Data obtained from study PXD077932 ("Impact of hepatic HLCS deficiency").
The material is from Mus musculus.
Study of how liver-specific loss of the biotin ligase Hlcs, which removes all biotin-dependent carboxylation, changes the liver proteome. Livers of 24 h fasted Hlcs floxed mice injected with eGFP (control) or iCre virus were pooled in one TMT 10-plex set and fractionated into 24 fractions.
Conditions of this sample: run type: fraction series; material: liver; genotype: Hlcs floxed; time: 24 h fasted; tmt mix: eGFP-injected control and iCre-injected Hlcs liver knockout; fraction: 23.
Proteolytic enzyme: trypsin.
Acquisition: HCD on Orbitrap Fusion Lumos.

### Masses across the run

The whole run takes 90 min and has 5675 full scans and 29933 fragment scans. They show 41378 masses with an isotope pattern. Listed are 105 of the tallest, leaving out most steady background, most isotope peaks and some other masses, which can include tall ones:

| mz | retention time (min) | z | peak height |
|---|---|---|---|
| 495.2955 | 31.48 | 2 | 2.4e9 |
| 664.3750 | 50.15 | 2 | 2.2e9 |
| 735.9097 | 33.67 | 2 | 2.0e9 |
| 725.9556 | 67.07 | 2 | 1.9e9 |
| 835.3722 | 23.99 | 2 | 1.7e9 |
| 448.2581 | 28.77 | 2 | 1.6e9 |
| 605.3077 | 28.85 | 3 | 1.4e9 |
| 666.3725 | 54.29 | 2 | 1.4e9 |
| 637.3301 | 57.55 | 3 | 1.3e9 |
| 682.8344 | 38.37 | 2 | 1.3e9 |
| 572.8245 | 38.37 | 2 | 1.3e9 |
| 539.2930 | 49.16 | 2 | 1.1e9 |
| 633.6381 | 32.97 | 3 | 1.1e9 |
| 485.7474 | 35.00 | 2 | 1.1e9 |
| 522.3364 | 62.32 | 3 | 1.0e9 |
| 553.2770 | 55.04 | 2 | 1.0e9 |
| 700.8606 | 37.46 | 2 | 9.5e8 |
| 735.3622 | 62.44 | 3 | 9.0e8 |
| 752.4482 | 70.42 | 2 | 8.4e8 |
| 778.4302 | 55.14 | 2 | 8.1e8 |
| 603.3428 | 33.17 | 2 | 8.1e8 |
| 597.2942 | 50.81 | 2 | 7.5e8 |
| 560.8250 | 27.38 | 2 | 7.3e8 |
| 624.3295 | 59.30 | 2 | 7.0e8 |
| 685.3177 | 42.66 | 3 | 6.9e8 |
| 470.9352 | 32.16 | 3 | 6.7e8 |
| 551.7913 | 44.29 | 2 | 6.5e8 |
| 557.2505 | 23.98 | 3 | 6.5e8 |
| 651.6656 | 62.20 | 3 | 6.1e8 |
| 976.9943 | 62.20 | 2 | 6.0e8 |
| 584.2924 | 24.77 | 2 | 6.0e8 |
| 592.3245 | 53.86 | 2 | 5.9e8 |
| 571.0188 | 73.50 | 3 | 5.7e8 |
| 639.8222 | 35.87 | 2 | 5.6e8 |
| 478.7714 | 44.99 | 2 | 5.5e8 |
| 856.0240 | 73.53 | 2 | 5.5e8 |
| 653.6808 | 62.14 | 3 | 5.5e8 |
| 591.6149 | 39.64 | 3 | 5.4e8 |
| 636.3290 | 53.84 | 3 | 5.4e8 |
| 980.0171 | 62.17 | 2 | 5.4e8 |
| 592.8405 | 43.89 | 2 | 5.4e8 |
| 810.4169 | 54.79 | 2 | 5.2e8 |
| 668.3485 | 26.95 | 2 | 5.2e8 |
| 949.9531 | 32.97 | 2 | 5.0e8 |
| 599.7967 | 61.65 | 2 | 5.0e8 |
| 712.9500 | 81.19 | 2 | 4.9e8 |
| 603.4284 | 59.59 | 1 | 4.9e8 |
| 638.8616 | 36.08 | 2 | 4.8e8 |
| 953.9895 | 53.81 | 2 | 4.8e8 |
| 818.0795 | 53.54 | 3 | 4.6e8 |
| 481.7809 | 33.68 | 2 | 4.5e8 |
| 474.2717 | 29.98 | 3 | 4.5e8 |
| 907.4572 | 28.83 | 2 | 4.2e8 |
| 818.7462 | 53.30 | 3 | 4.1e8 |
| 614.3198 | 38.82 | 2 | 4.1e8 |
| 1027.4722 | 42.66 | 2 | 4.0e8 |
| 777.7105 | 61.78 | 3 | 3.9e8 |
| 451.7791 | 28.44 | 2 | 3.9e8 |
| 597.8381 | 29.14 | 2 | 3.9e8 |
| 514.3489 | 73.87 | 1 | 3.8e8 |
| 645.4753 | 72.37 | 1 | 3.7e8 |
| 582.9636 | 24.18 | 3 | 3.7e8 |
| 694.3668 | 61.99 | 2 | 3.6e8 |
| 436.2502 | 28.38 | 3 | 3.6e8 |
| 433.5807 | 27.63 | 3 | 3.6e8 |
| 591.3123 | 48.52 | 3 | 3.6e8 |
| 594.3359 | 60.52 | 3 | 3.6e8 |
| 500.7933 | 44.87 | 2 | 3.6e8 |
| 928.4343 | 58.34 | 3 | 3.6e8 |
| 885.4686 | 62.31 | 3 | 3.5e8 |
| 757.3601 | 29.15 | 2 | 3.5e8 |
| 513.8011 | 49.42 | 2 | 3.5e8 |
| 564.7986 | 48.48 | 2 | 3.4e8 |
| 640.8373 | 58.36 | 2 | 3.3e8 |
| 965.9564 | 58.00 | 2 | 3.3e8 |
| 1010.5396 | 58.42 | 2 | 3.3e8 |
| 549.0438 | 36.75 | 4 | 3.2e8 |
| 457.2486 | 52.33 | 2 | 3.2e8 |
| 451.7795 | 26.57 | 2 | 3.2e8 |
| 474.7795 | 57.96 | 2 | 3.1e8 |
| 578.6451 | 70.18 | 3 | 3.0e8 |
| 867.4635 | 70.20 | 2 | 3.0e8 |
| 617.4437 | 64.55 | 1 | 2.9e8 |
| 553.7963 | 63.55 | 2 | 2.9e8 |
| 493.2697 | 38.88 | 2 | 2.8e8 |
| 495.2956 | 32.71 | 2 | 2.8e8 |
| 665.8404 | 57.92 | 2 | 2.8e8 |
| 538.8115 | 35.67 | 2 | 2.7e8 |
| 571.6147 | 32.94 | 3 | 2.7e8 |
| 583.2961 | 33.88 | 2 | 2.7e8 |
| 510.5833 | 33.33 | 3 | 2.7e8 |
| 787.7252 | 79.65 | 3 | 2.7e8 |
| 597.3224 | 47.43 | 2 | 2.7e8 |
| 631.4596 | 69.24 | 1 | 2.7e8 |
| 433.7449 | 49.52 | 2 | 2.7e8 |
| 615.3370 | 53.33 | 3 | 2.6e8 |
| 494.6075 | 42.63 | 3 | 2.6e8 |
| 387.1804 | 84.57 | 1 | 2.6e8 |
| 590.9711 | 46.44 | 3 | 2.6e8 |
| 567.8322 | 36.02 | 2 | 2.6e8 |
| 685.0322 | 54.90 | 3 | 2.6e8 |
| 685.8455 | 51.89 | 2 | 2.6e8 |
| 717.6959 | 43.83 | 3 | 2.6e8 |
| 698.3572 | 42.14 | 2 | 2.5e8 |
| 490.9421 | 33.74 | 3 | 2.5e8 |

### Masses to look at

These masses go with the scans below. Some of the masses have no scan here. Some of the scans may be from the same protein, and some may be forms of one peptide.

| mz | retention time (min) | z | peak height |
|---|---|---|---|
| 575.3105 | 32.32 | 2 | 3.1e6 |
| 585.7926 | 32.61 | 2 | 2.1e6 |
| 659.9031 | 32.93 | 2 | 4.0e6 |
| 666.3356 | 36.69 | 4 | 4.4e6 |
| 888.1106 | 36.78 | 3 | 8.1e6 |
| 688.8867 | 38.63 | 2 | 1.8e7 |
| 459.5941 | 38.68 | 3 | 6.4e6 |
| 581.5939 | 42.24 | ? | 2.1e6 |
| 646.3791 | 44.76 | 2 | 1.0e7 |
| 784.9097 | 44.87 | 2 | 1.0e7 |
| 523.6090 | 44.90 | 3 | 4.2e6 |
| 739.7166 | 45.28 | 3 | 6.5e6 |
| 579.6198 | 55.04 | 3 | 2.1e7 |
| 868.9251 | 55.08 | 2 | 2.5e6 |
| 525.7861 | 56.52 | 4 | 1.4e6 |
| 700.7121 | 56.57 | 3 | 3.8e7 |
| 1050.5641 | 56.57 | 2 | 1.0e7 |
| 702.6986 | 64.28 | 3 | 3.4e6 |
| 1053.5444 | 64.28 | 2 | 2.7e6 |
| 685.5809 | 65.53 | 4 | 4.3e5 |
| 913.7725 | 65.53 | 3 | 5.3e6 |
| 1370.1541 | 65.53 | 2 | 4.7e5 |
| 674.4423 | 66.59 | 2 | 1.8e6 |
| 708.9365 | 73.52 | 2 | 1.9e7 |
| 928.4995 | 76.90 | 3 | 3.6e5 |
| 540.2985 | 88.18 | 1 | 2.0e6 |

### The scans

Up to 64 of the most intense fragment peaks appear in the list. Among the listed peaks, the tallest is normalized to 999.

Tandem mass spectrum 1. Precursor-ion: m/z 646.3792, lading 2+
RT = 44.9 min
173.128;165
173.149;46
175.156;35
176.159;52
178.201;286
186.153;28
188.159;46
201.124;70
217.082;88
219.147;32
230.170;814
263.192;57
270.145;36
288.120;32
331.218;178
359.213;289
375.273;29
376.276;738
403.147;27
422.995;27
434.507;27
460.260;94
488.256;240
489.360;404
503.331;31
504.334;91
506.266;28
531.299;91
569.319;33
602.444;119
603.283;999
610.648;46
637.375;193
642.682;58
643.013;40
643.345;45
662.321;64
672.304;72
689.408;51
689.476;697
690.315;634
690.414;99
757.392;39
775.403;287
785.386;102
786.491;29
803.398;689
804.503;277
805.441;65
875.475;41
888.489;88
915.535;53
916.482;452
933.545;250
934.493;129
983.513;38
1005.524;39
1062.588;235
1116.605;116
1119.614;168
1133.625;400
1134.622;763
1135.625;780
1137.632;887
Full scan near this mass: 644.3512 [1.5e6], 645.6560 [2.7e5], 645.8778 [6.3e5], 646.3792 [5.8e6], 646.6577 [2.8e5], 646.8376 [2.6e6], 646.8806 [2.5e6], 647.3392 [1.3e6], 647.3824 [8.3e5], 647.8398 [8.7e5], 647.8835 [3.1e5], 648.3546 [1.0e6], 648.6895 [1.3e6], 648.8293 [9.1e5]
Best candidate: (tmt)-EEDSIIK(tmt) (99%)
From: Solute carrier family 22, member 30 (Slc22a30, Q96LX3)
Identified fragments: 376.276 = y1, 489.360 = y2, 602.444 = y3, 689.476 = y4, 804.503 = y5, 933.545 = y6, 359.213 = b1, 488.256 = b2, 603.283 = b3, 690.315 = b4, 803.398 = b5, 916.482 = b6, 786.491 = y5-18, 915.535 = y6-18, 672.304 = b4-18, 785.386 = b5-18, 331.218 = a1, 460.260 = a2, 662.321 = a4, 775.403 = a5, 888.489 = a6, 637.375 = parent-18(2+), 173.128 = int SI-28, 201.124 = int SI, 230.170 = tag ion

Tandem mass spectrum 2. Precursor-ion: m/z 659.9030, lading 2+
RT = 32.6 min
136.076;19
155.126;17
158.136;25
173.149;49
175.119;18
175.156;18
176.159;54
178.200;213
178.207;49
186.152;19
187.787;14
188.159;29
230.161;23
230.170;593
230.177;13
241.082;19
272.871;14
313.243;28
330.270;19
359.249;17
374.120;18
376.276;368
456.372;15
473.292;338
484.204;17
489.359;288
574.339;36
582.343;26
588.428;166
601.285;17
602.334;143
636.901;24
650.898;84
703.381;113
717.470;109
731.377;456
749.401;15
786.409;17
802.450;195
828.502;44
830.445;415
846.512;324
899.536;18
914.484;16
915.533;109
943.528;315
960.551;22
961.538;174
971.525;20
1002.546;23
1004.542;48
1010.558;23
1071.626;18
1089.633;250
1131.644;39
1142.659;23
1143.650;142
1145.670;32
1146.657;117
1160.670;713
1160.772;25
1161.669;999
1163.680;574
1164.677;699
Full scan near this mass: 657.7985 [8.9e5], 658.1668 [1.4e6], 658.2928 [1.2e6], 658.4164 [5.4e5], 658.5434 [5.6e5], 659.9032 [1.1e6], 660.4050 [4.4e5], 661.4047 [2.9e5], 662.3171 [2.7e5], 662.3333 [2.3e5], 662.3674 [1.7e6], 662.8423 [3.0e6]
Best candidate: K(tmt)DEEVLK(tmt) (65%); (tmt)-KDEEVLK(tmt) (25%)
From: Spliceosome RNA helicase Ddx39b (Ddx39b, Q9Z1N5)
Identified fragments, taking the likeliest candidate: 376.276 = y1, 489.359 = y2, 588.428 = y3, 717.470 = y4, 846.512 = y5, 961.538 = y6, 473.292 = b2, 602.334 = b3, 731.377 = b4, 830.445 = b5, 943.528 = b6, 359.249 = y1-17, 828.502 = y5-18, 330.270 = a1, 574.339 = a3, 703.381 = a4, 802.450 = a5, 915.533 = a6, 650.898 = parent-18(2+), 374.120 = int DEE, 230.170 = tag ion

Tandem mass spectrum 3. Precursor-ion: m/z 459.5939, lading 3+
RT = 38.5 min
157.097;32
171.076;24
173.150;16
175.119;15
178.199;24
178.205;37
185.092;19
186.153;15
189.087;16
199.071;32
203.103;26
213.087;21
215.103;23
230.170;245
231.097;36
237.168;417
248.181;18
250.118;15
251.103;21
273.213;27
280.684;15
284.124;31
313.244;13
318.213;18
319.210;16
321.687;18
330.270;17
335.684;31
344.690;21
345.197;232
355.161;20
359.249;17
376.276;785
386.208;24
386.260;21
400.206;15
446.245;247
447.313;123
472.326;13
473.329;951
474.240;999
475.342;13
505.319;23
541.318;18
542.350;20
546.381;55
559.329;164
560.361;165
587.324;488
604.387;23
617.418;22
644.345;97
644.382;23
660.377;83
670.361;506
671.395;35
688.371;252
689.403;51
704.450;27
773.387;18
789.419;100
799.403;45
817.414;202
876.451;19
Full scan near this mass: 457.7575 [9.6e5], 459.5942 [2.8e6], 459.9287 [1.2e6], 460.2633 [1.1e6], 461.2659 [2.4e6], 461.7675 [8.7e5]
Best candidate: (tmt)-DELTESPK(tmt) (99%)
From: SERPINE1 mRNA-binding protein 1 (Serbp1, Q9CY58)
Identified fragments: 376.276 = y1, 473.329 = y2, 237.168 = y2(2+), 560.361 = y3, 280.684 = y3(2+), 689.403 = y4, 345.197 = b1, 474.240 = b2, 587.324 = b3, 688.371 = b4, 817.414 = b5, 359.249 = y1-17, 542.350 = y3-18, 671.395 = y4-18, 670.361 = b4-18, 799.403 = b5-18, 446.245 = a2, 559.329 = a3, 660.377 = a4, 789.419 = a5, 157.097 = int SP-28, 185.092 = int SP, 203.103 = int TE-28, 213.087 = int TE-18, 231.097 = int TE, 230.170 = tag ion

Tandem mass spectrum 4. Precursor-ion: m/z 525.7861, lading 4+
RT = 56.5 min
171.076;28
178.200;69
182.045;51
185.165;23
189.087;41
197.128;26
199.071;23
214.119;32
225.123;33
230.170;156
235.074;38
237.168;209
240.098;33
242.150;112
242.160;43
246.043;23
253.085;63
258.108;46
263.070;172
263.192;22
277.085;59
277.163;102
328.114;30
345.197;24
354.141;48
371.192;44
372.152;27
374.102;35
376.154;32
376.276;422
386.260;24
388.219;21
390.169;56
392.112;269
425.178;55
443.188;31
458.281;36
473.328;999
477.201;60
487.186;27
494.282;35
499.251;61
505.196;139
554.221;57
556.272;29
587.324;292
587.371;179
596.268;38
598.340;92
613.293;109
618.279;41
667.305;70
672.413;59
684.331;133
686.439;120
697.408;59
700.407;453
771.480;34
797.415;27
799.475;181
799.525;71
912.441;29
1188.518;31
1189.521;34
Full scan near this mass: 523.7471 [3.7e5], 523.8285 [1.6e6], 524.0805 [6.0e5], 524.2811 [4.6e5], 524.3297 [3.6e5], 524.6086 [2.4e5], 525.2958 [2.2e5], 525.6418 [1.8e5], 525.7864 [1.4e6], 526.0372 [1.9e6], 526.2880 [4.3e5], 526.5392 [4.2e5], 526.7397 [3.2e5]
Best candidate: LQEQNAIDM(ox)EIIVNPK(tmt) (99%)
From: UTP--glucose-1-phosphate uridylyltransferase (Ugp2, Q91ZJ5)
Identified fragments: 376.276 = y1, 473.328 = y2, 237.168 = y2(2+), 587.371 = y3, 686.439 = y4, 799.525 = y5, 242.150 = b2, 371.192 = b3, 499.251 = b4, 613.293 = b5, 684.331 = b6, 797.415 = b7, 912.441 = b8, 1188.518 = b10, 225.123 = b2-17, 596.268 = b5-17, 667.305 = b6-17, 214.119 = int VN, 235.074 = int DM(ox)-28, 240.098 = int QE-18, 258.108 = int QE, 263.070 = int DM(ox), 277.085 = int M(ox)E, 354.141 = int EQN-18, 372.152 = int EQN, 374.102 = int DM(ox)E-18, 376.154 = int IDM(ox), 390.169 = int M(ox)EI, 392.112 = int DM(ox)E, 443.188 = int EQNA, 505.196 = int IDM(ox)E, 230.170 = tag ion, 1189.521 = b10+i

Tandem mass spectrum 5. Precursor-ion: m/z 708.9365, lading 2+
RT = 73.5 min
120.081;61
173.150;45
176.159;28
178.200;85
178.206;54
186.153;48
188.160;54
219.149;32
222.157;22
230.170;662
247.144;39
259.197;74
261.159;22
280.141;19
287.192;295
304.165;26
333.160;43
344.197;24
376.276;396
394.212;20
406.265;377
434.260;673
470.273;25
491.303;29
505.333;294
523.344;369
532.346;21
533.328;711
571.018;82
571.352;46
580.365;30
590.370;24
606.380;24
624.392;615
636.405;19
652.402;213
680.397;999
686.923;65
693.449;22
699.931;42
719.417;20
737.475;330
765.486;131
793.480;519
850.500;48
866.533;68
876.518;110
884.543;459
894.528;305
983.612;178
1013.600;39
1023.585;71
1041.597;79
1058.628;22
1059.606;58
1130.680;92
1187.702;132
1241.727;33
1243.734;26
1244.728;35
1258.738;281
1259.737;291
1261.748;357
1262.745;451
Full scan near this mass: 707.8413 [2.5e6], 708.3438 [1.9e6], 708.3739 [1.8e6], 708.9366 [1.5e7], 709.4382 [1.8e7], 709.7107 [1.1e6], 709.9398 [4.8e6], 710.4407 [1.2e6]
Best candidate: (tmt)-GFVFITFK(tmt) (99%)
From: Heterogeneous nuclear ribonucleoprotein A/B (Hnrnpab, Q99020)
Identified fragments: 376.276 = y1, 523.344 = y2, 624.392 = y3, 737.475 = y4, 884.543 = y5, 983.612 = y6, 1130.680 = y7, 287.192 = b1, 434.260 = b2, 533.328 = b3, 680.397 = b4, 793.480 = b5, 894.528 = b6, 1041.597 = b7, 606.380 = y3-18, 866.533 = y5-18, 876.518 = b6-18, 1023.585 = b7-18, 259.197 = a1, 406.265 = a2, 505.333 = a3, 652.402 = a4, 765.486 = a5, 1013.600 = a7, 699.931 = parent-18(2+), 219.149 = int FV-28, 247.144 = int FV, 261.159 = int FI, 394.212 = int FVF, 120.081 = imm. F, 230.170 = tag ion

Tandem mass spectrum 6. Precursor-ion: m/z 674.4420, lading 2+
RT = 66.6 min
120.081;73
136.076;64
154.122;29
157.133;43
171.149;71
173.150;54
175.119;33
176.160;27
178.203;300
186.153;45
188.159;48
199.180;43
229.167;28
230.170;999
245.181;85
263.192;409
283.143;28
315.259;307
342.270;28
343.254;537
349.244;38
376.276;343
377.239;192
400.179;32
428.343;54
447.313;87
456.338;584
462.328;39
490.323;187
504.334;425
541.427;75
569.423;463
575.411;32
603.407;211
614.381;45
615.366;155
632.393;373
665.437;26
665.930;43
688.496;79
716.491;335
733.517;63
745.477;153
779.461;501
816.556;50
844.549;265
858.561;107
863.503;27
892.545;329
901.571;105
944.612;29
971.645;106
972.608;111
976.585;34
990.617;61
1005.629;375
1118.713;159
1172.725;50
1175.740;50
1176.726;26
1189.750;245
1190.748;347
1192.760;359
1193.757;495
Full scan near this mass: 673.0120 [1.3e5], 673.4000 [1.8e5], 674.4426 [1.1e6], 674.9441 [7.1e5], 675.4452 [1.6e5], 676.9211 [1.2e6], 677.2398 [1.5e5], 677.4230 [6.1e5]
Best candidate: (tmt)-FLLLQQK(tmt) (99%)
From: WD repeat-containing protein 26 (Wdr26, Q8C6G8)
Identified fragments: 376.276 = y1, 504.334 = y2, 632.393 = y3, 745.477 = y4, 858.561 = y5, 971.645 = y6, 377.239 = b1, 490.323 = b2, 603.407 = b3, 716.491 = b4, 844.549 = b5, 972.608 = b6, 614.381 = y3-18, 615.366 = y3-17, 349.244 = a1, 462.328 = a2, 575.411 = a3, 688.496 = a4, 816.556 = a5, 944.612 = a6, 665.437 = parent-18(2+), 665.930 = parent-17(2+), 120.081 = imm. F, 230.170 = tag ion

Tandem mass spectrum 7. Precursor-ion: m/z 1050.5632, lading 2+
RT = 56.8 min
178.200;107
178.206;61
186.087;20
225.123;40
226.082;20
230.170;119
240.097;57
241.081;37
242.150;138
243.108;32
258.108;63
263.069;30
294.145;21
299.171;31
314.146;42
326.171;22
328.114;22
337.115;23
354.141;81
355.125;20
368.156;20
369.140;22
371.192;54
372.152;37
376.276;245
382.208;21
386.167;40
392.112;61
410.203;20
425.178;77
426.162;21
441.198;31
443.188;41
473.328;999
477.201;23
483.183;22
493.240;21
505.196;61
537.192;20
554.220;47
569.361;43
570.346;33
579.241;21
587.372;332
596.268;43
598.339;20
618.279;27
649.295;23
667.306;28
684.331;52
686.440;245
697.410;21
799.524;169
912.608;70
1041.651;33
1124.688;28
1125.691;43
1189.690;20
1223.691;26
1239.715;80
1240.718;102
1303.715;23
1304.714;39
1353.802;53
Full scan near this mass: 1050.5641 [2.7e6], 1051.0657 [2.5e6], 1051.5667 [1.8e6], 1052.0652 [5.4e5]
The same neutral mass as scan 4, in a different charge state and at about the same time. Shared peaks include scan 4's b2, b3, b6, y1, y2, y3, y4 and y5.
Best candidate: LQEQNAIDM(ox)EIIVNPK(tmt) (99%)
From: UTP--glucose-1-phosphate uridylyltransferase (Ugp2, Q91ZJ5)
Identified fragments: 376.276 = y1, 473.328 = y2, 587.372 = y3, 686.440 = y4, 799.524 = y5, 912.608 = y6, 1041.651 = y7, 1303.715 = y9, 242.150 = b2, 371.192 = b3, 684.331 = b6, 569.361 = y3-18, 570.346 = y3-17, 1124.688 = y8-64, 1239.715 = y9-64, 225.123 = b2-17, 596.268 = b5-17, 667.306 = b6-17, 186.087 = int NA, 240.097 = int QE-18, 243.108 = int QN, 258.108 = int QE, 263.069 = int DM(ox), 299.171 = int NAI, 314.146 = int QNA, 354.141 = int EQN-18, 368.156 = int QEQ-18, 372.152 = int EQN, 386.167 = int QEQ, 392.112 = int DM(ox)E, 443.188 = int EQNA, 505.196 = int IDM(ox)E, 230.170 = tag ion, 1240.718 = y9-64+i

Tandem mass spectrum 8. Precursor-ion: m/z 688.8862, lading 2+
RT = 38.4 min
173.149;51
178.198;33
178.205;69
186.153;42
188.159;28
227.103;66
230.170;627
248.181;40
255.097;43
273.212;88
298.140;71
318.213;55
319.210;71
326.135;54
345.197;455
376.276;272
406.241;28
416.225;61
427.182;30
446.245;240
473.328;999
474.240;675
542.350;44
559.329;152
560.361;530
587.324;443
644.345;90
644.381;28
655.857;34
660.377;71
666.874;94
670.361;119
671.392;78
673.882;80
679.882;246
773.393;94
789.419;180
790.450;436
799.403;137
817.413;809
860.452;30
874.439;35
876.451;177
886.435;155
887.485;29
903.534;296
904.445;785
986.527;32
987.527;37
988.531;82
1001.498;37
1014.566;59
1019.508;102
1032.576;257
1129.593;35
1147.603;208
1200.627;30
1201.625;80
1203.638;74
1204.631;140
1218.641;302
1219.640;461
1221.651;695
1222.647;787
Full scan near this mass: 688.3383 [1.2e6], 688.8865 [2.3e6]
The same neutral mass as scan 3, in a different charge state and at about the same time. Recurring here: that scan's b1, b2, b3, b5, y1, y2 and y3.
Best candidate: (tmt)-DELTESPK(tmt) (99%)
From: SERPINE1 mRNA-binding protein 1 (Serbp1, Q9CY58)
Identified fragments: 376.276 = y1, 473.328 = y2, 560.361 = y3, 790.450 = y5, 903.534 = y6, 1032.576 = y7, 345.197 = b1, 474.240 = b2, 587.324 = b3, 817.413 = b5, 904.445 = b6, 1001.498 = b7, 542.350 = y3-18, 671.392 = y4-18, 1014.566 = y7-18, 670.361 = b4-18, 799.403 = b5-18, 886.435 = b6-18, 446.245 = a2, 559.329 = a3, 789.419 = a5, 876.451 = a6, 679.882 = parent-18(2+), 230.170 = tag ion

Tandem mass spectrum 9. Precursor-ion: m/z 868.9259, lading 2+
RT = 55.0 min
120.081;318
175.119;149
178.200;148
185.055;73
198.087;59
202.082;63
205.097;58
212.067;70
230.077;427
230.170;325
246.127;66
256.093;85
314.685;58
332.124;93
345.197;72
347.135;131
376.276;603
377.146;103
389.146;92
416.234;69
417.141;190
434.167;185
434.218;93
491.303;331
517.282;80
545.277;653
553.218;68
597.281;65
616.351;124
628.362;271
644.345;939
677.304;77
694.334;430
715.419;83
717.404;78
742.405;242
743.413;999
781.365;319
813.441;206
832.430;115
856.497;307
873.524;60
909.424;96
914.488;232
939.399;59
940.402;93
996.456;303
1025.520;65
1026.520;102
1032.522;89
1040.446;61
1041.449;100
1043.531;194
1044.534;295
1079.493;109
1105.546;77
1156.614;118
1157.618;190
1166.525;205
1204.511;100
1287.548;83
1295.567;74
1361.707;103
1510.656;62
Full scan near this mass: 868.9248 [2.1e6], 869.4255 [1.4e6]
Best candidate: DNFGFIETANHDK(tmt) (99%)
From: Cold shock domain-containing protein E1 (Csde1, Q91W50)
Identified fragments: 376.276 = y1, 491.303 = y2, 628.362 = y3, 742.405 = y4, 813.441 = y5, 914.488 = y6, 1043.531 = y7, 1156.614 = y8, 230.077 = b2, 377.146 = b3, 434.167 = b4, 1025.520 = y7-18, 212.067 = b2-18, 417.141 = b4-17, 202.082 = a2, 120.081 = imm. F, 230.170 = tag ion

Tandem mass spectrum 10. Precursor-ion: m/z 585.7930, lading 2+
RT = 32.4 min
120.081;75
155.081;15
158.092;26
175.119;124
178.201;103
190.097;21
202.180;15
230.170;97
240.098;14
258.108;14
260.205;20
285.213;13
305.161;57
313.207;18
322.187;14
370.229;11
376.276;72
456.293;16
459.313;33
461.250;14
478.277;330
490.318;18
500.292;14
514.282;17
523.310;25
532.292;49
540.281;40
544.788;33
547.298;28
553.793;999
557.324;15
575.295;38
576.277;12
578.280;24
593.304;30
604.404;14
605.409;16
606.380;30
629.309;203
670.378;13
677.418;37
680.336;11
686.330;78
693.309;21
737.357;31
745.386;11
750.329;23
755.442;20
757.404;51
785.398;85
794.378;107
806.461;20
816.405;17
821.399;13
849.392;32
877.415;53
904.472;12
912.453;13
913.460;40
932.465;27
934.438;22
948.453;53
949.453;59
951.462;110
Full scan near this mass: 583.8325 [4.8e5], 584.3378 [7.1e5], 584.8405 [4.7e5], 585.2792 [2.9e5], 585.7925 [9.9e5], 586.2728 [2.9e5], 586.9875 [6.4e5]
Best candidate: (tmt)-M(ox)GGSN(deam)GVFR (99%)
From: Steryl-sulfatase (Sts, P50427)
Identified fragments: 175.119 = y1, 322.187 = y2, 478.277 = y4, 593.304 = y5, 680.336 = y6, 737.357 = y7, 794.378 = y8, 578.280 = b4, 693.309 = b5, 750.329 = b6, 849.392 = b7, 158.092 = y1-17, 305.161 = y2-17, 461.250 = y4-17, 576.277 = y5-17, 370.229 = b2-64, 514.282 = b4-64, 629.309 = b5-64, 686.330 = b6-64, 785.398 = b7-64, 932.465 = b8-64, 821.399 = a7, 553.793 = parent-64(2+), 120.081 = imm. F, 230.170 = tag ion

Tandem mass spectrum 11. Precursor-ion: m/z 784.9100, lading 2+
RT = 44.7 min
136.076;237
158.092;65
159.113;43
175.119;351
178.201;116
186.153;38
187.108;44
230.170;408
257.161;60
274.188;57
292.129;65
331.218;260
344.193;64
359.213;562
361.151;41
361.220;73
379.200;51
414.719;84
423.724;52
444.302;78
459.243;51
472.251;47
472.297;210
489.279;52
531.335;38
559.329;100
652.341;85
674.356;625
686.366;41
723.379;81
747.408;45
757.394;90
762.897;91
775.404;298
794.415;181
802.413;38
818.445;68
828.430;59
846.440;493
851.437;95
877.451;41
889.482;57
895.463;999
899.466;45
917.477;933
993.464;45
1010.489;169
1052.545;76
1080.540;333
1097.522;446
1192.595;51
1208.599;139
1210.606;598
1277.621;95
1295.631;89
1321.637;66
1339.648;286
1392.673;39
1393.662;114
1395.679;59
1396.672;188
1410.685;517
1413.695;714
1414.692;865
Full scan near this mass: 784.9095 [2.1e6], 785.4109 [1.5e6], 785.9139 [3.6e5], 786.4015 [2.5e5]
Best candidate: (tmt)-ELSDTAAYQSVR (99%)
From: Sialate O-acetylesterase (Siae, P70665)
Identified fragments: 175.119 = y1, 274.188 = y2, 361.220 = y3, 489.279 = y4, 652.341 = y5, 723.379 = y6, 794.415 = y7, 895.463 = y8, 1010.489 = y9, 1097.522 = y10, 1210.606 = y11, 359.213 = b1, 472.297 = b2, 559.329 = b3, 674.356 = b4, 775.404 = b5, 846.440 = b6, 917.477 = b7, 1080.540 = b8, 1208.599 = b9, 1295.631 = b10, 158.092 = y1-17, 257.161 = y2-17, 344.193 = y3-17, 472.251 = y4-17, 877.451 = y8-18, 993.464 = y9-17, 1192.595 = y11-18, 757.394 = b5-18, 828.430 = b6-18, 899.466 = b7-18, 1277.621 = b10-18, 331.218 = a1, 444.302 = a2, 531.335 = a3, 747.408 = a5, 818.445 = a6, 889.482 = a7, 1052.545 = a8, 159.113 = int SV-28, 187.108 = int SV, 292.129 = int YQ, 136.076 = imm. Y, 230.170 = tag ion

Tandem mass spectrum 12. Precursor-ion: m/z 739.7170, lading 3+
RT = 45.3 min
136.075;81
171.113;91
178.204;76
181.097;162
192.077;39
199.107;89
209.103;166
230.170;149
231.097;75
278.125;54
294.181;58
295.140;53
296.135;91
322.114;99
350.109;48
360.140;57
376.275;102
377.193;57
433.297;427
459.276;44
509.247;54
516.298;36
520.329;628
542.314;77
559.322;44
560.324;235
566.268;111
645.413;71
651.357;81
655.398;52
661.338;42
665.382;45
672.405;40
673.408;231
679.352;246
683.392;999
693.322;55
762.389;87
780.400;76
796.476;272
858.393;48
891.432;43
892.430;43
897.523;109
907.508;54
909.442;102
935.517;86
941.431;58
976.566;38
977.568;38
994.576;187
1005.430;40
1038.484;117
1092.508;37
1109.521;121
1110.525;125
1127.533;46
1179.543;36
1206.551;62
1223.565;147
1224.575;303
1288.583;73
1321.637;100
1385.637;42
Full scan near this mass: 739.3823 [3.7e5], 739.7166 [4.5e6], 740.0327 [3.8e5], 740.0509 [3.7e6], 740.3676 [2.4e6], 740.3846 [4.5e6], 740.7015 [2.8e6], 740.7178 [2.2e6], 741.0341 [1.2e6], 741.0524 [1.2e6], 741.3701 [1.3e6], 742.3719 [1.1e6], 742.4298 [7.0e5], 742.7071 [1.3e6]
Best candidate: AHSVNGITEEANPTIYSGK(tmt) (99%)
From: Cold shock domain-containing protein E1 (Csde1, Q91W50)
Identified fragments: 376.275 = y1, 433.297 = y2, 520.329 = y3, 683.392 = y4, 796.476 = y5, 897.523 = y6, 994.576 = y7, 209.103 = b2, 296.135 = b3, 509.247 = b5, 566.268 = b6, 679.352 = b7, 780.400 = b8, 909.442 = b9, 1038.484 = b10, 1109.521 = b11, 1223.565 = b12, 665.382 = y4-18, 976.566 = y7-18, 278.125 = b3-18, 377.193 = b4-18, 661.338 = b7-18, 762.389 = b8-18, 891.432 = b9-18, 651.357 = a7, 171.113 = int GI, 181.097 = int PT-18, 199.107 = int PT, 231.097 = int TE, 360.140 = int TEE, 136.075 = imm. Y, 230.170 = tag ion, 892.430 = b9-18+i, 977.568 = y7-18+i, 1110.525 = b11+i

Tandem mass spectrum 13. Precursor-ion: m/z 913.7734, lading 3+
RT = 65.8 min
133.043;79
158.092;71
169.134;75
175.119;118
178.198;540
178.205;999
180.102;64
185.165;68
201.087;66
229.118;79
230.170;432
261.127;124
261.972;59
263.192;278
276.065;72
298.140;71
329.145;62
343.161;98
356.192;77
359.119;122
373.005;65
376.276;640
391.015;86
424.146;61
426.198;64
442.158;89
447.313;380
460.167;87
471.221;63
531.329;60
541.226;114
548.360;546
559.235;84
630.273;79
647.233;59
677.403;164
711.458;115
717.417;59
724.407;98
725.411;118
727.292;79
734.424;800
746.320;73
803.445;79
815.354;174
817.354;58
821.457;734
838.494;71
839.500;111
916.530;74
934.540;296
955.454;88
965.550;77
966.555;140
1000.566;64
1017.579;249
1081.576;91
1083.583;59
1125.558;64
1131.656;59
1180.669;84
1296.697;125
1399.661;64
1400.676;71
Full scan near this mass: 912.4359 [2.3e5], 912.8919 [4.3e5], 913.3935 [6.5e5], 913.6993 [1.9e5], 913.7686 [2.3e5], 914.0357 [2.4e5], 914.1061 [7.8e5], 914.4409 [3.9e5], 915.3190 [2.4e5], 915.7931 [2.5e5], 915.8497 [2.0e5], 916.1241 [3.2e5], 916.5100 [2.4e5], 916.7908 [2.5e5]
Best candidate: AEGSDVANAVLDGADC(cam)IM(ox)LSGETAK(tmt) (99%)
From: Pyruvate kinase PKM (Pkm, P52480)
Identified fragments: 376.276 = y1, 447.313 = y2, 548.360 = y3, 677.403 = y4, 734.424 = y5, 821.457 = y6, 934.540 = y7, 1081.576 = y8, 201.087 = b2, 460.167 = b5, 559.235 = b6, 630.273 = b7, 815.354 = b9, 531.329 = y3-17, 803.445 = y6-18, 916.530 = y7-18, 1017.579 = y8-64, 442.158 = b5-18, 541.226 = b6-18, 727.292 = b8-17, 229.118 = int LD, 261.127 = int IM(ox), 276.065 = int DC(cam), 356.192 = int VANA, 359.119 = int DGAD, 133.043 = imm. C(cam), 230.170 = tag ion

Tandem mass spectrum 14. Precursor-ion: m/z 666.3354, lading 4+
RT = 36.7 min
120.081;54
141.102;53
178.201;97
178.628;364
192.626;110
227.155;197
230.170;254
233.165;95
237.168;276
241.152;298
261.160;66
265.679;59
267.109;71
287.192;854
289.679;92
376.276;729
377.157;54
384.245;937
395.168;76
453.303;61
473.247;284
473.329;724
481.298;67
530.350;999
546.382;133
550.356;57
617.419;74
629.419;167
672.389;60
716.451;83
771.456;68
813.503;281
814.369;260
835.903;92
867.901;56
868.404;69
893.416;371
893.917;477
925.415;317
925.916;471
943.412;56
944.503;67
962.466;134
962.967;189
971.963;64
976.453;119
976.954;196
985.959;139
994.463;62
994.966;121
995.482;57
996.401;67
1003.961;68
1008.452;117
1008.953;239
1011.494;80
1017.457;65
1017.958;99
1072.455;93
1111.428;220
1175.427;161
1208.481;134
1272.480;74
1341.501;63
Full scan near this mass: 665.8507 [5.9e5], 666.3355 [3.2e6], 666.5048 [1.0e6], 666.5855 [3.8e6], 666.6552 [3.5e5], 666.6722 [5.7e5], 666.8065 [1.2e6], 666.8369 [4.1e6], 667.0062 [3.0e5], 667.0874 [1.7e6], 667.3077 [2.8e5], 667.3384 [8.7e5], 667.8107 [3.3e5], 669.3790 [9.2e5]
Best candidate: (tmt)-GPPPPPGDENREM(ox)DDPSVGPK(tmt) (99%)
From: Splicing factor 3B subunit 2 (Sf3b2, Q3UJB0)
Identified fragments: 376.276 = y1, 473.329 = y2, 237.168 = y2(2+), 530.350 = y3, 265.679 = y3(2+), 629.419 = y4, 716.451 = y5, 813.503 = y6, 994.463 = y16(2+), 287.192 = b1, 384.245 = b2, 481.298 = b3, 944.503 = b8, 867.901 = b14(2+), 925.415 = b15(2+), 1017.457 = b17(2+), 962.466 = y16-64(2+), 985.959 = y16-17(2+), 1008.452 = b17-18(2+), 1008.953 = b17-17(2+), 453.303 = a3, 230.170 = tag ion, 868.404 = b14(2+)+i, 925.916 = b15(2+)+i, 962.967 = y16-64(2+)+i, 994.966 = y16(2+)+i, 1017.958 = b17(2+)+i

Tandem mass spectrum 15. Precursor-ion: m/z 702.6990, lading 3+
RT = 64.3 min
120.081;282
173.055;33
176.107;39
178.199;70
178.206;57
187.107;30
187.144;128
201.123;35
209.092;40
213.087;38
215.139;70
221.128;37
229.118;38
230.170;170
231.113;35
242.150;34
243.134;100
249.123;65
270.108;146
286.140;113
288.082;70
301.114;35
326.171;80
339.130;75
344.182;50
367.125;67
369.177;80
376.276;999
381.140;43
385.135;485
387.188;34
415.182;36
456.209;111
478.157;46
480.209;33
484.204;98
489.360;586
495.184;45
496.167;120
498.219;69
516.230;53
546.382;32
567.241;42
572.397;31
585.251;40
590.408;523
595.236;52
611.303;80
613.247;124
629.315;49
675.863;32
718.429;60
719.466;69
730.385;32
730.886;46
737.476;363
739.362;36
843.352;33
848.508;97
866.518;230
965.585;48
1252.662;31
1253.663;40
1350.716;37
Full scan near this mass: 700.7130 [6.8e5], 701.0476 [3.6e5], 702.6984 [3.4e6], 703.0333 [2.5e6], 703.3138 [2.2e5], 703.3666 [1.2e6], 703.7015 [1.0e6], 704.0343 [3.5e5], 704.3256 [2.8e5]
Best candidate: GDLETLQPGDDVEFTIK(tmt) (99%)
From: Cold shock domain-containing protein E1 (Csde1, Q91W50)
Identified fragments: 376.276 = y1, 489.360 = y2, 590.408 = y3, 737.476 = y4, 866.518 = y5, 965.585 = y6, 1252.662 = y9, 173.055 = b2, 286.140 = b3, 415.182 = b4, 516.230 = b5, 629.315 = b6, 572.397 = y3-18, 719.466 = y4-18, 848.508 = y5-18, 730.385 = y11-18(2+), 498.219 = b5-18, 611.303 = b6-18, 739.362 = b7-18, 387.188 = a4, 187.144 = int TL-28, 201.123 = int DL-28, 215.139 = int TL, 221.128 = int FT-28, 229.118 = int DL, 231.113 = int FT-18, 242.150 = int LQ, 243.134 = int LE, 249.123 = int FT, 270.108 = int PGD, 288.082 = int GDD, 326.171 = int LET-18, 344.182 = int LET, 385.135 = int PGDD, 484.204 = int PGDDV, 613.247 = int PGDDVE, 120.081 = imm. F, 230.170 = tag ion, 730.886 = y11-18(2+)+i, 1253.663 = y9+i

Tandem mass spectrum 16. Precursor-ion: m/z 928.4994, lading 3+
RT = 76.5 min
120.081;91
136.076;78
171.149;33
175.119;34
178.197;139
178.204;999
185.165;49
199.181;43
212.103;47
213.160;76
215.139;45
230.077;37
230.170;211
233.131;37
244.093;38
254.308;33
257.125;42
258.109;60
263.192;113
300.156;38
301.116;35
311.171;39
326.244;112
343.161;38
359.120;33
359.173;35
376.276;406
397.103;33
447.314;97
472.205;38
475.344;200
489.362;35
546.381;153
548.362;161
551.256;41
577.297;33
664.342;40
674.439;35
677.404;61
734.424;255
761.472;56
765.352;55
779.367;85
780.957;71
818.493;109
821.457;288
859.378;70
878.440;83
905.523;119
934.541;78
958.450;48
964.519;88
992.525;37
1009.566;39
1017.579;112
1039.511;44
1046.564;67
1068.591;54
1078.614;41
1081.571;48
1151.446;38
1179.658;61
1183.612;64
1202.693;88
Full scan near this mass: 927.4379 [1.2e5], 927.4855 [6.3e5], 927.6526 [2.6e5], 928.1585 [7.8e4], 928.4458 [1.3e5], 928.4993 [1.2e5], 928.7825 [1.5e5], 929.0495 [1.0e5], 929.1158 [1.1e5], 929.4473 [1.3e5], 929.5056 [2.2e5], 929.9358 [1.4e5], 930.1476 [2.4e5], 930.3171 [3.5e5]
Best candidate: no reliable match

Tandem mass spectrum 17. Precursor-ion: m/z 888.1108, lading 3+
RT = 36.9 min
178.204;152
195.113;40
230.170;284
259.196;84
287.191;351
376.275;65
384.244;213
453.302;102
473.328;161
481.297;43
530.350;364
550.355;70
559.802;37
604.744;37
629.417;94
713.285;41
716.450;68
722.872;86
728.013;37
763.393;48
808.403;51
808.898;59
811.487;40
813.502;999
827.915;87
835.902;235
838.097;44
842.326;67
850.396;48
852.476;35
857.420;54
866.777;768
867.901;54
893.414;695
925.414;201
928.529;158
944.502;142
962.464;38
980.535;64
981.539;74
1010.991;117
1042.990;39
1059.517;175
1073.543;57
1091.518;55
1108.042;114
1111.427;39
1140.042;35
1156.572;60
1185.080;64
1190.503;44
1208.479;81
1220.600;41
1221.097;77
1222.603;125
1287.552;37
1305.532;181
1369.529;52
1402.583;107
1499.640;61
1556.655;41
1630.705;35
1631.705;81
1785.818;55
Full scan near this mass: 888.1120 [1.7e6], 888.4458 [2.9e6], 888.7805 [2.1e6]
The same neutral mass as scan 14, at another charge and at about the same time. Shared peaks include scan 14's b14(2+), b15(2+), y1, y2, y3, y4, y5 and y6.
Best candidate: (tmt)-GPPPPPGDENREM(ox)DDPSVGPK(tmt) (99%)
From: Splicing factor 3B subunit 2 (Sf3b2, Q3UJB0)
Identified fragments: 376.275 = y1, 473.328 = y2, 530.350 = y3, 629.417 = y4, 716.450 = y5, 813.502 = y6, 928.529 = y7, 1042.990 = y17(2+), 1091.518 = y18(2+), 728.013 = y18(3+), 1140.042 = y19(2+), 287.191 = b1, 384.244 = b2, 481.297 = b3, 944.502 = b8, 1073.543 = b9, 867.901 = b14(2+), 925.414 = b15(2+), 1010.991 = y17-64(2+), 1059.517 = y18-64(2+), 1108.042 = y19-64(2+), 1785.818 = b15-64, 259.196 = a1, 453.302 = a3, 866.777 = parent-64(3+), 195.113 = int PP, 230.170 = tag ion

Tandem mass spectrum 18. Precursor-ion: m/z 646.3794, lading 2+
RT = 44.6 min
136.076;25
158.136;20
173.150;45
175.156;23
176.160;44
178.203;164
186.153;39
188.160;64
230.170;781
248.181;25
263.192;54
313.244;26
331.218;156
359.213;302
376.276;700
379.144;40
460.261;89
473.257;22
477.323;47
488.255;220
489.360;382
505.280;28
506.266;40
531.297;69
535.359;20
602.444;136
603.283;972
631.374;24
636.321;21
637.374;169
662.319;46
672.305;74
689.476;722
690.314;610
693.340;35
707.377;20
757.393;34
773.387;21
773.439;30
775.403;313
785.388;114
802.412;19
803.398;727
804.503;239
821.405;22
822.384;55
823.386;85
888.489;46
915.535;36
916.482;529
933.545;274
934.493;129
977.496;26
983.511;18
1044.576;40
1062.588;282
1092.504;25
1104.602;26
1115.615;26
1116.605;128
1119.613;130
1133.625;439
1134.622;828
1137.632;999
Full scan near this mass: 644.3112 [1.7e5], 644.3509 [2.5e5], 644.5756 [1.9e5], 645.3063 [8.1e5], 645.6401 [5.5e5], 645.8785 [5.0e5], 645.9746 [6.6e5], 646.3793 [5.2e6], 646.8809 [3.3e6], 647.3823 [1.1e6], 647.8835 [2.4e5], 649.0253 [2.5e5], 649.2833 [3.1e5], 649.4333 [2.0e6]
The same precursor as scan 1 and at about the same time. The peaks in common include that scan's b5, b6, y1, y2, y3, y4, y5 and y6.
Best candidate: (tmt)-EEDSIIK(tmt) (99%)
From: Solute carrier family 22, member 30 (Slc22a30, Q96LX3)
Identified fragments: 376.276 = y1, 489.360 = y2, 602.444 = y3, 689.476 = y4, 804.503 = y5, 933.545 = y6, 359.213 = b1, 488.255 = b2, 603.283 = b3, 690.314 = b4, 803.398 = b5, 916.482 = b6, 915.535 = y6-18, 672.305 = b4-18, 785.388 = b5-18, 331.218 = a1, 460.261 = a2, 662.319 = a4, 775.403 = a5, 888.489 = a6, 637.374 = parent-18(2+), 230.170 = tag ion

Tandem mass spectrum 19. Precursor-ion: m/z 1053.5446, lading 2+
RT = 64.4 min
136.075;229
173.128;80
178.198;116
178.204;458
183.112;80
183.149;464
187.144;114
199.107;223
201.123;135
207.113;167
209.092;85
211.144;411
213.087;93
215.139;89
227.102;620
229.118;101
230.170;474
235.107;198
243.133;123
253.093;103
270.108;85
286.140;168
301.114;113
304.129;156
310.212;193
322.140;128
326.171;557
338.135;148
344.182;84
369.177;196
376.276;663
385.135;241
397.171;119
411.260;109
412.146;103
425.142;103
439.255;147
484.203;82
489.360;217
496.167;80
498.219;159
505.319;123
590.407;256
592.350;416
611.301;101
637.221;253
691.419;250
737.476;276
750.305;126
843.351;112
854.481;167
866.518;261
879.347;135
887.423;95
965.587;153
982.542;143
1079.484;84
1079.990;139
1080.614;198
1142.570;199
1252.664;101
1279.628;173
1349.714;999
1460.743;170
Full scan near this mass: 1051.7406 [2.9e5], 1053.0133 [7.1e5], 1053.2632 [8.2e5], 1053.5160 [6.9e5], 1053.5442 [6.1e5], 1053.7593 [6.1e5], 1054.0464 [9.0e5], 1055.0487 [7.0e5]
The same neutral mass as scan 15, in a different charge state and at about the same time. The peaks in common include scan 15's b3, y1, y2, y3, y4, y5, y6 and y9.
Best candidate: GDLETLQPGDDVEFTIK(tmt) (99%)
From: Cold shock domain-containing protein E1 (Csde1, Q91W50)
Identified fragments: 376.276 = y1, 489.360 = y2, 590.407 = y3, 737.476 = y4, 866.518 = y5, 965.587 = y6, 1080.614 = y7, 1252.664 = y9, 1349.714 = y10, 286.140 = b3, 1460.743 = y11-17, 397.171 = b4-18, 498.219 = b5-18, 611.301 = b6-18, 270.108 = int PGD, 326.171 = int LET-18, 344.182 = int LET, 385.135 = int PGDD, 484.203 = int PGDDV, 230.170 = tag ion

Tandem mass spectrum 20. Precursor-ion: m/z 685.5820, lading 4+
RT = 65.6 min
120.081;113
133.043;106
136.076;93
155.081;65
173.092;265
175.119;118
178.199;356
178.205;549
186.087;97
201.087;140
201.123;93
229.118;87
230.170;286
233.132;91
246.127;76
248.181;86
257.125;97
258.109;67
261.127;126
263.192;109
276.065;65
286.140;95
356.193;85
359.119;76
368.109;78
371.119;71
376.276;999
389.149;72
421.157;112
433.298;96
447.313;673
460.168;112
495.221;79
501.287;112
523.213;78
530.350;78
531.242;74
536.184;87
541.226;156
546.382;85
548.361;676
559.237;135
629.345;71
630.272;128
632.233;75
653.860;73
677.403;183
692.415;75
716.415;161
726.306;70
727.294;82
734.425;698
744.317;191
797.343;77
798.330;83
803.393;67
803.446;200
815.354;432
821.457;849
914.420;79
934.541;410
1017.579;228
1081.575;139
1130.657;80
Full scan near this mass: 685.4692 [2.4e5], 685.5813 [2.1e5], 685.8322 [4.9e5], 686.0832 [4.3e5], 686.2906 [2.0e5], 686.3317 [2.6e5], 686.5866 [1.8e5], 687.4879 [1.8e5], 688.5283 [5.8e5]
The same neutral mass as scan 13, at another charge and at about the same time. Shared peaks include that scan's y1, y2, y3, y4, y5, y6, y7 and y8.
Best candidate: AEGSDVANAVLDGADC(cam)IM(ox)LSGETAK(tmt) (99%)
From: Pyruvate kinase PKM (Pkm, P52480)
Identified fragments: 376.276 = y1, 447.313 = y2, 548.361 = y3, 677.403 = y4, 734.425 = y5, 821.457 = y6, 934.541 = y7, 1081.575 = y8, 201.087 = b2, 258.109 = b3, 460.168 = b5, 559.237 = b6, 630.272 = b7, 744.317 = b8, 815.354 = b9, 914.420 = b10, 530.350 = y3-18, 716.415 = y5-18, 803.446 = y6-18, 1017.579 = y8-64, 1130.657 = y9-64, 541.226 = b6-18, 726.306 = b8-18, 727.294 = b8-17, 797.343 = b9-18, 798.330 = b9-17, 173.092 = a2, 531.242 = a6, 186.087 = int AN, 201.123 = int LS, 229.118 = int LD, 233.132 = int IM(ox)-28, 257.125 = int ANA, 261.127 = int IM(ox), 276.065 = int DC(cam), 286.140 = int DVA, 356.193 = int VANA, 359.119 = int DGAD, 389.149 = int DC(cam)I, 421.157 = int C(cam)IM(ox), 536.184 = int DC(cam)IM(ox), 133.043 = imm. C(cam), 230.170 = tag ion

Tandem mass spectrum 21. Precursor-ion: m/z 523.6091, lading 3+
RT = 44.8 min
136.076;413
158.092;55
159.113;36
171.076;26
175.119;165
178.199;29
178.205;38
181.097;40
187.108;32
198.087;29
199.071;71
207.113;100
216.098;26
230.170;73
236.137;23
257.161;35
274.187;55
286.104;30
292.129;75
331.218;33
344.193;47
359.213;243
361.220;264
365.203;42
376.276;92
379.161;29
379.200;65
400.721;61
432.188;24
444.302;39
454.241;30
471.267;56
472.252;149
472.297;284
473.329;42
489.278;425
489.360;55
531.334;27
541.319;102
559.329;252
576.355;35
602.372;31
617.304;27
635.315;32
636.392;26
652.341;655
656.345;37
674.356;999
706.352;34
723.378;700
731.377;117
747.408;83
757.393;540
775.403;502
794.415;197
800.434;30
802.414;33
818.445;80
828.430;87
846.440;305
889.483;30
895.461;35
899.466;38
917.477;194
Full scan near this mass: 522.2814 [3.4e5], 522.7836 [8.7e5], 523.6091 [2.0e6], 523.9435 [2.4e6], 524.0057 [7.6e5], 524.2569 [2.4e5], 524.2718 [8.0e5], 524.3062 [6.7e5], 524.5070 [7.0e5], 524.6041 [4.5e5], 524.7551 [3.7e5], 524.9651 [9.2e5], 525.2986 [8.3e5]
The same neutral mass as scan 11, at another charge and at about the same time. Shared peaks include scan 11's y1, y2, y3, y4, y5, y6, y7 and y8.
Best candidate: (tmt)-ELSDTAAYQSVR (99%)
From: Sialate O-acetylesterase (Siae, P70665)
Identified fragments: 175.119 = y1, 274.187 = y2, 361.220 = y3, 489.278 = y4, 652.341 = y5, 723.378 = y6, 794.415 = y7, 895.461 = y8, 359.213 = b1, 472.297 = b2, 559.329 = b3, 674.356 = b4, 775.403 = b5, 846.440 = b6, 917.477 = b7, 158.092 = y1-17, 257.161 = y2-17, 344.193 = y3-17, 471.267 = y4-18, 472.252 = y4-17, 236.137 = y4-18(2+), 635.315 = y5-17, 706.352 = y6-17, 541.319 = b3-18, 656.345 = b4-18, 757.393 = b5-18, 828.430 = b6-18, 899.466 = b7-18, 331.218 = a1, 444.302 = a2, 531.334 = a3, 747.408 = a5, 818.445 = a6, 889.483 = a7, 159.113 = int SV-28, 187.108 = int SV, 198.087 = int QS-18, 216.098 = int QS, 292.129 = int YQ, 379.161 = int YQS, 136.076 = imm. Y, 230.170 = tag ion

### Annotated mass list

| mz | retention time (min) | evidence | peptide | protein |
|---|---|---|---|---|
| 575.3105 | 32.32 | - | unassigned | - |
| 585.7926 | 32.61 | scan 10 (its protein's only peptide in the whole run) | (tmt)-M(ox)GGSN(deam)GVFR | Sts (rests on one peptide) |
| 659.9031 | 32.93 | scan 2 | K(tmt)DEEVLK(tmt) (site uncertain) | Ddx39b |
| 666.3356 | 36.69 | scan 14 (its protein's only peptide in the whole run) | (tmt)-GPPPPPGDENREM(ox)DDPSVGPK(tmt) | Sf3b2 (rests on one peptide) |
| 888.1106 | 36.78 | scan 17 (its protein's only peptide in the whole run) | (tmt)-GPPPPPGDENREM(ox)DDPSVGPK(tmt) | Sf3b2 (rests on one peptide) |
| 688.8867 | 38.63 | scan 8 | (tmt)-DELTESPK(tmt) | Serbp1 |
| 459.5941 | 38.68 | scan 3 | (tmt)-DELTESPK(tmt) | Serbp1 |
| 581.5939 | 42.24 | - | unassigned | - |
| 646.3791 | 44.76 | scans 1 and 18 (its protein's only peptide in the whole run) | (tmt)-EEDSIIK(tmt) | Slc22a30 (rests on one peptide) |
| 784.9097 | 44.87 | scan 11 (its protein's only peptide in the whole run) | (tmt)-ELSDTAAYQSVR | Siae (rests on one peptide) |
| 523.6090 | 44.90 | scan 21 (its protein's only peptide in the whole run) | (tmt)-ELSDTAAYQSVR | Siae (rests on one peptide) |
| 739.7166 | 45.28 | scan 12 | AHSVNGITEEANPTIYSGK(tmt) | Csde1 |
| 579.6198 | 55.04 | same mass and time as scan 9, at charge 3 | DNFGFIETANHDK(tmt) | Csde1 |
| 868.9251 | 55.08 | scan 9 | DNFGFIETANHDK(tmt) | Csde1 |
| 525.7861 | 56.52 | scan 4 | LQEQNAIDM(ox)EIIVNPK(tmt) | Ugp2 |
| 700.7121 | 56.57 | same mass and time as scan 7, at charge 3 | LQEQNAIDM(ox)EIIVNPK(tmt) | Ugp2 |
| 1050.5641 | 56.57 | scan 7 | LQEQNAIDM(ox)EIIVNPK(tmt) | Ugp2 |
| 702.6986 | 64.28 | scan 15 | GDLETLQPGDDVEFTIK(tmt) | Csde1 |
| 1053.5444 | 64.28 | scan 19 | GDLETLQPGDDVEFTIK(tmt) | Csde1 |
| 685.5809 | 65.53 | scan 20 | AEGSDVANAVLDGADC(cam)IM(ox)LSGETAK(tmt) | Pkm |
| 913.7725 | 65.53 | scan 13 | AEGSDVANAVLDGADC(cam)IM(ox)LSGETAK(tmt) | Pkm |
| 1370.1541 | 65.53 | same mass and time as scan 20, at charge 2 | AEGSDVANAVLDGADC(cam)IM(ox)LSGETAK(tmt) | Pkm |
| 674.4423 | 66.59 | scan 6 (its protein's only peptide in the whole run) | (tmt)-FLLLQQK(tmt) | Wdr26 (rests on one peptide) |
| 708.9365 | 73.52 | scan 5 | (tmt)-GFVFITFK(tmt) | Hnrnpab |
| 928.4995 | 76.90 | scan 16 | unassigned | - |
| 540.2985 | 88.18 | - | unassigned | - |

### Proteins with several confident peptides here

- Scans 9, 12, 15 and 19: 3 peptides of Cold shock domain-containing protein E1 (Csde1, Q91W50). These scans cover residues 218-234, 528-540 and 582-600 of its 798 residues.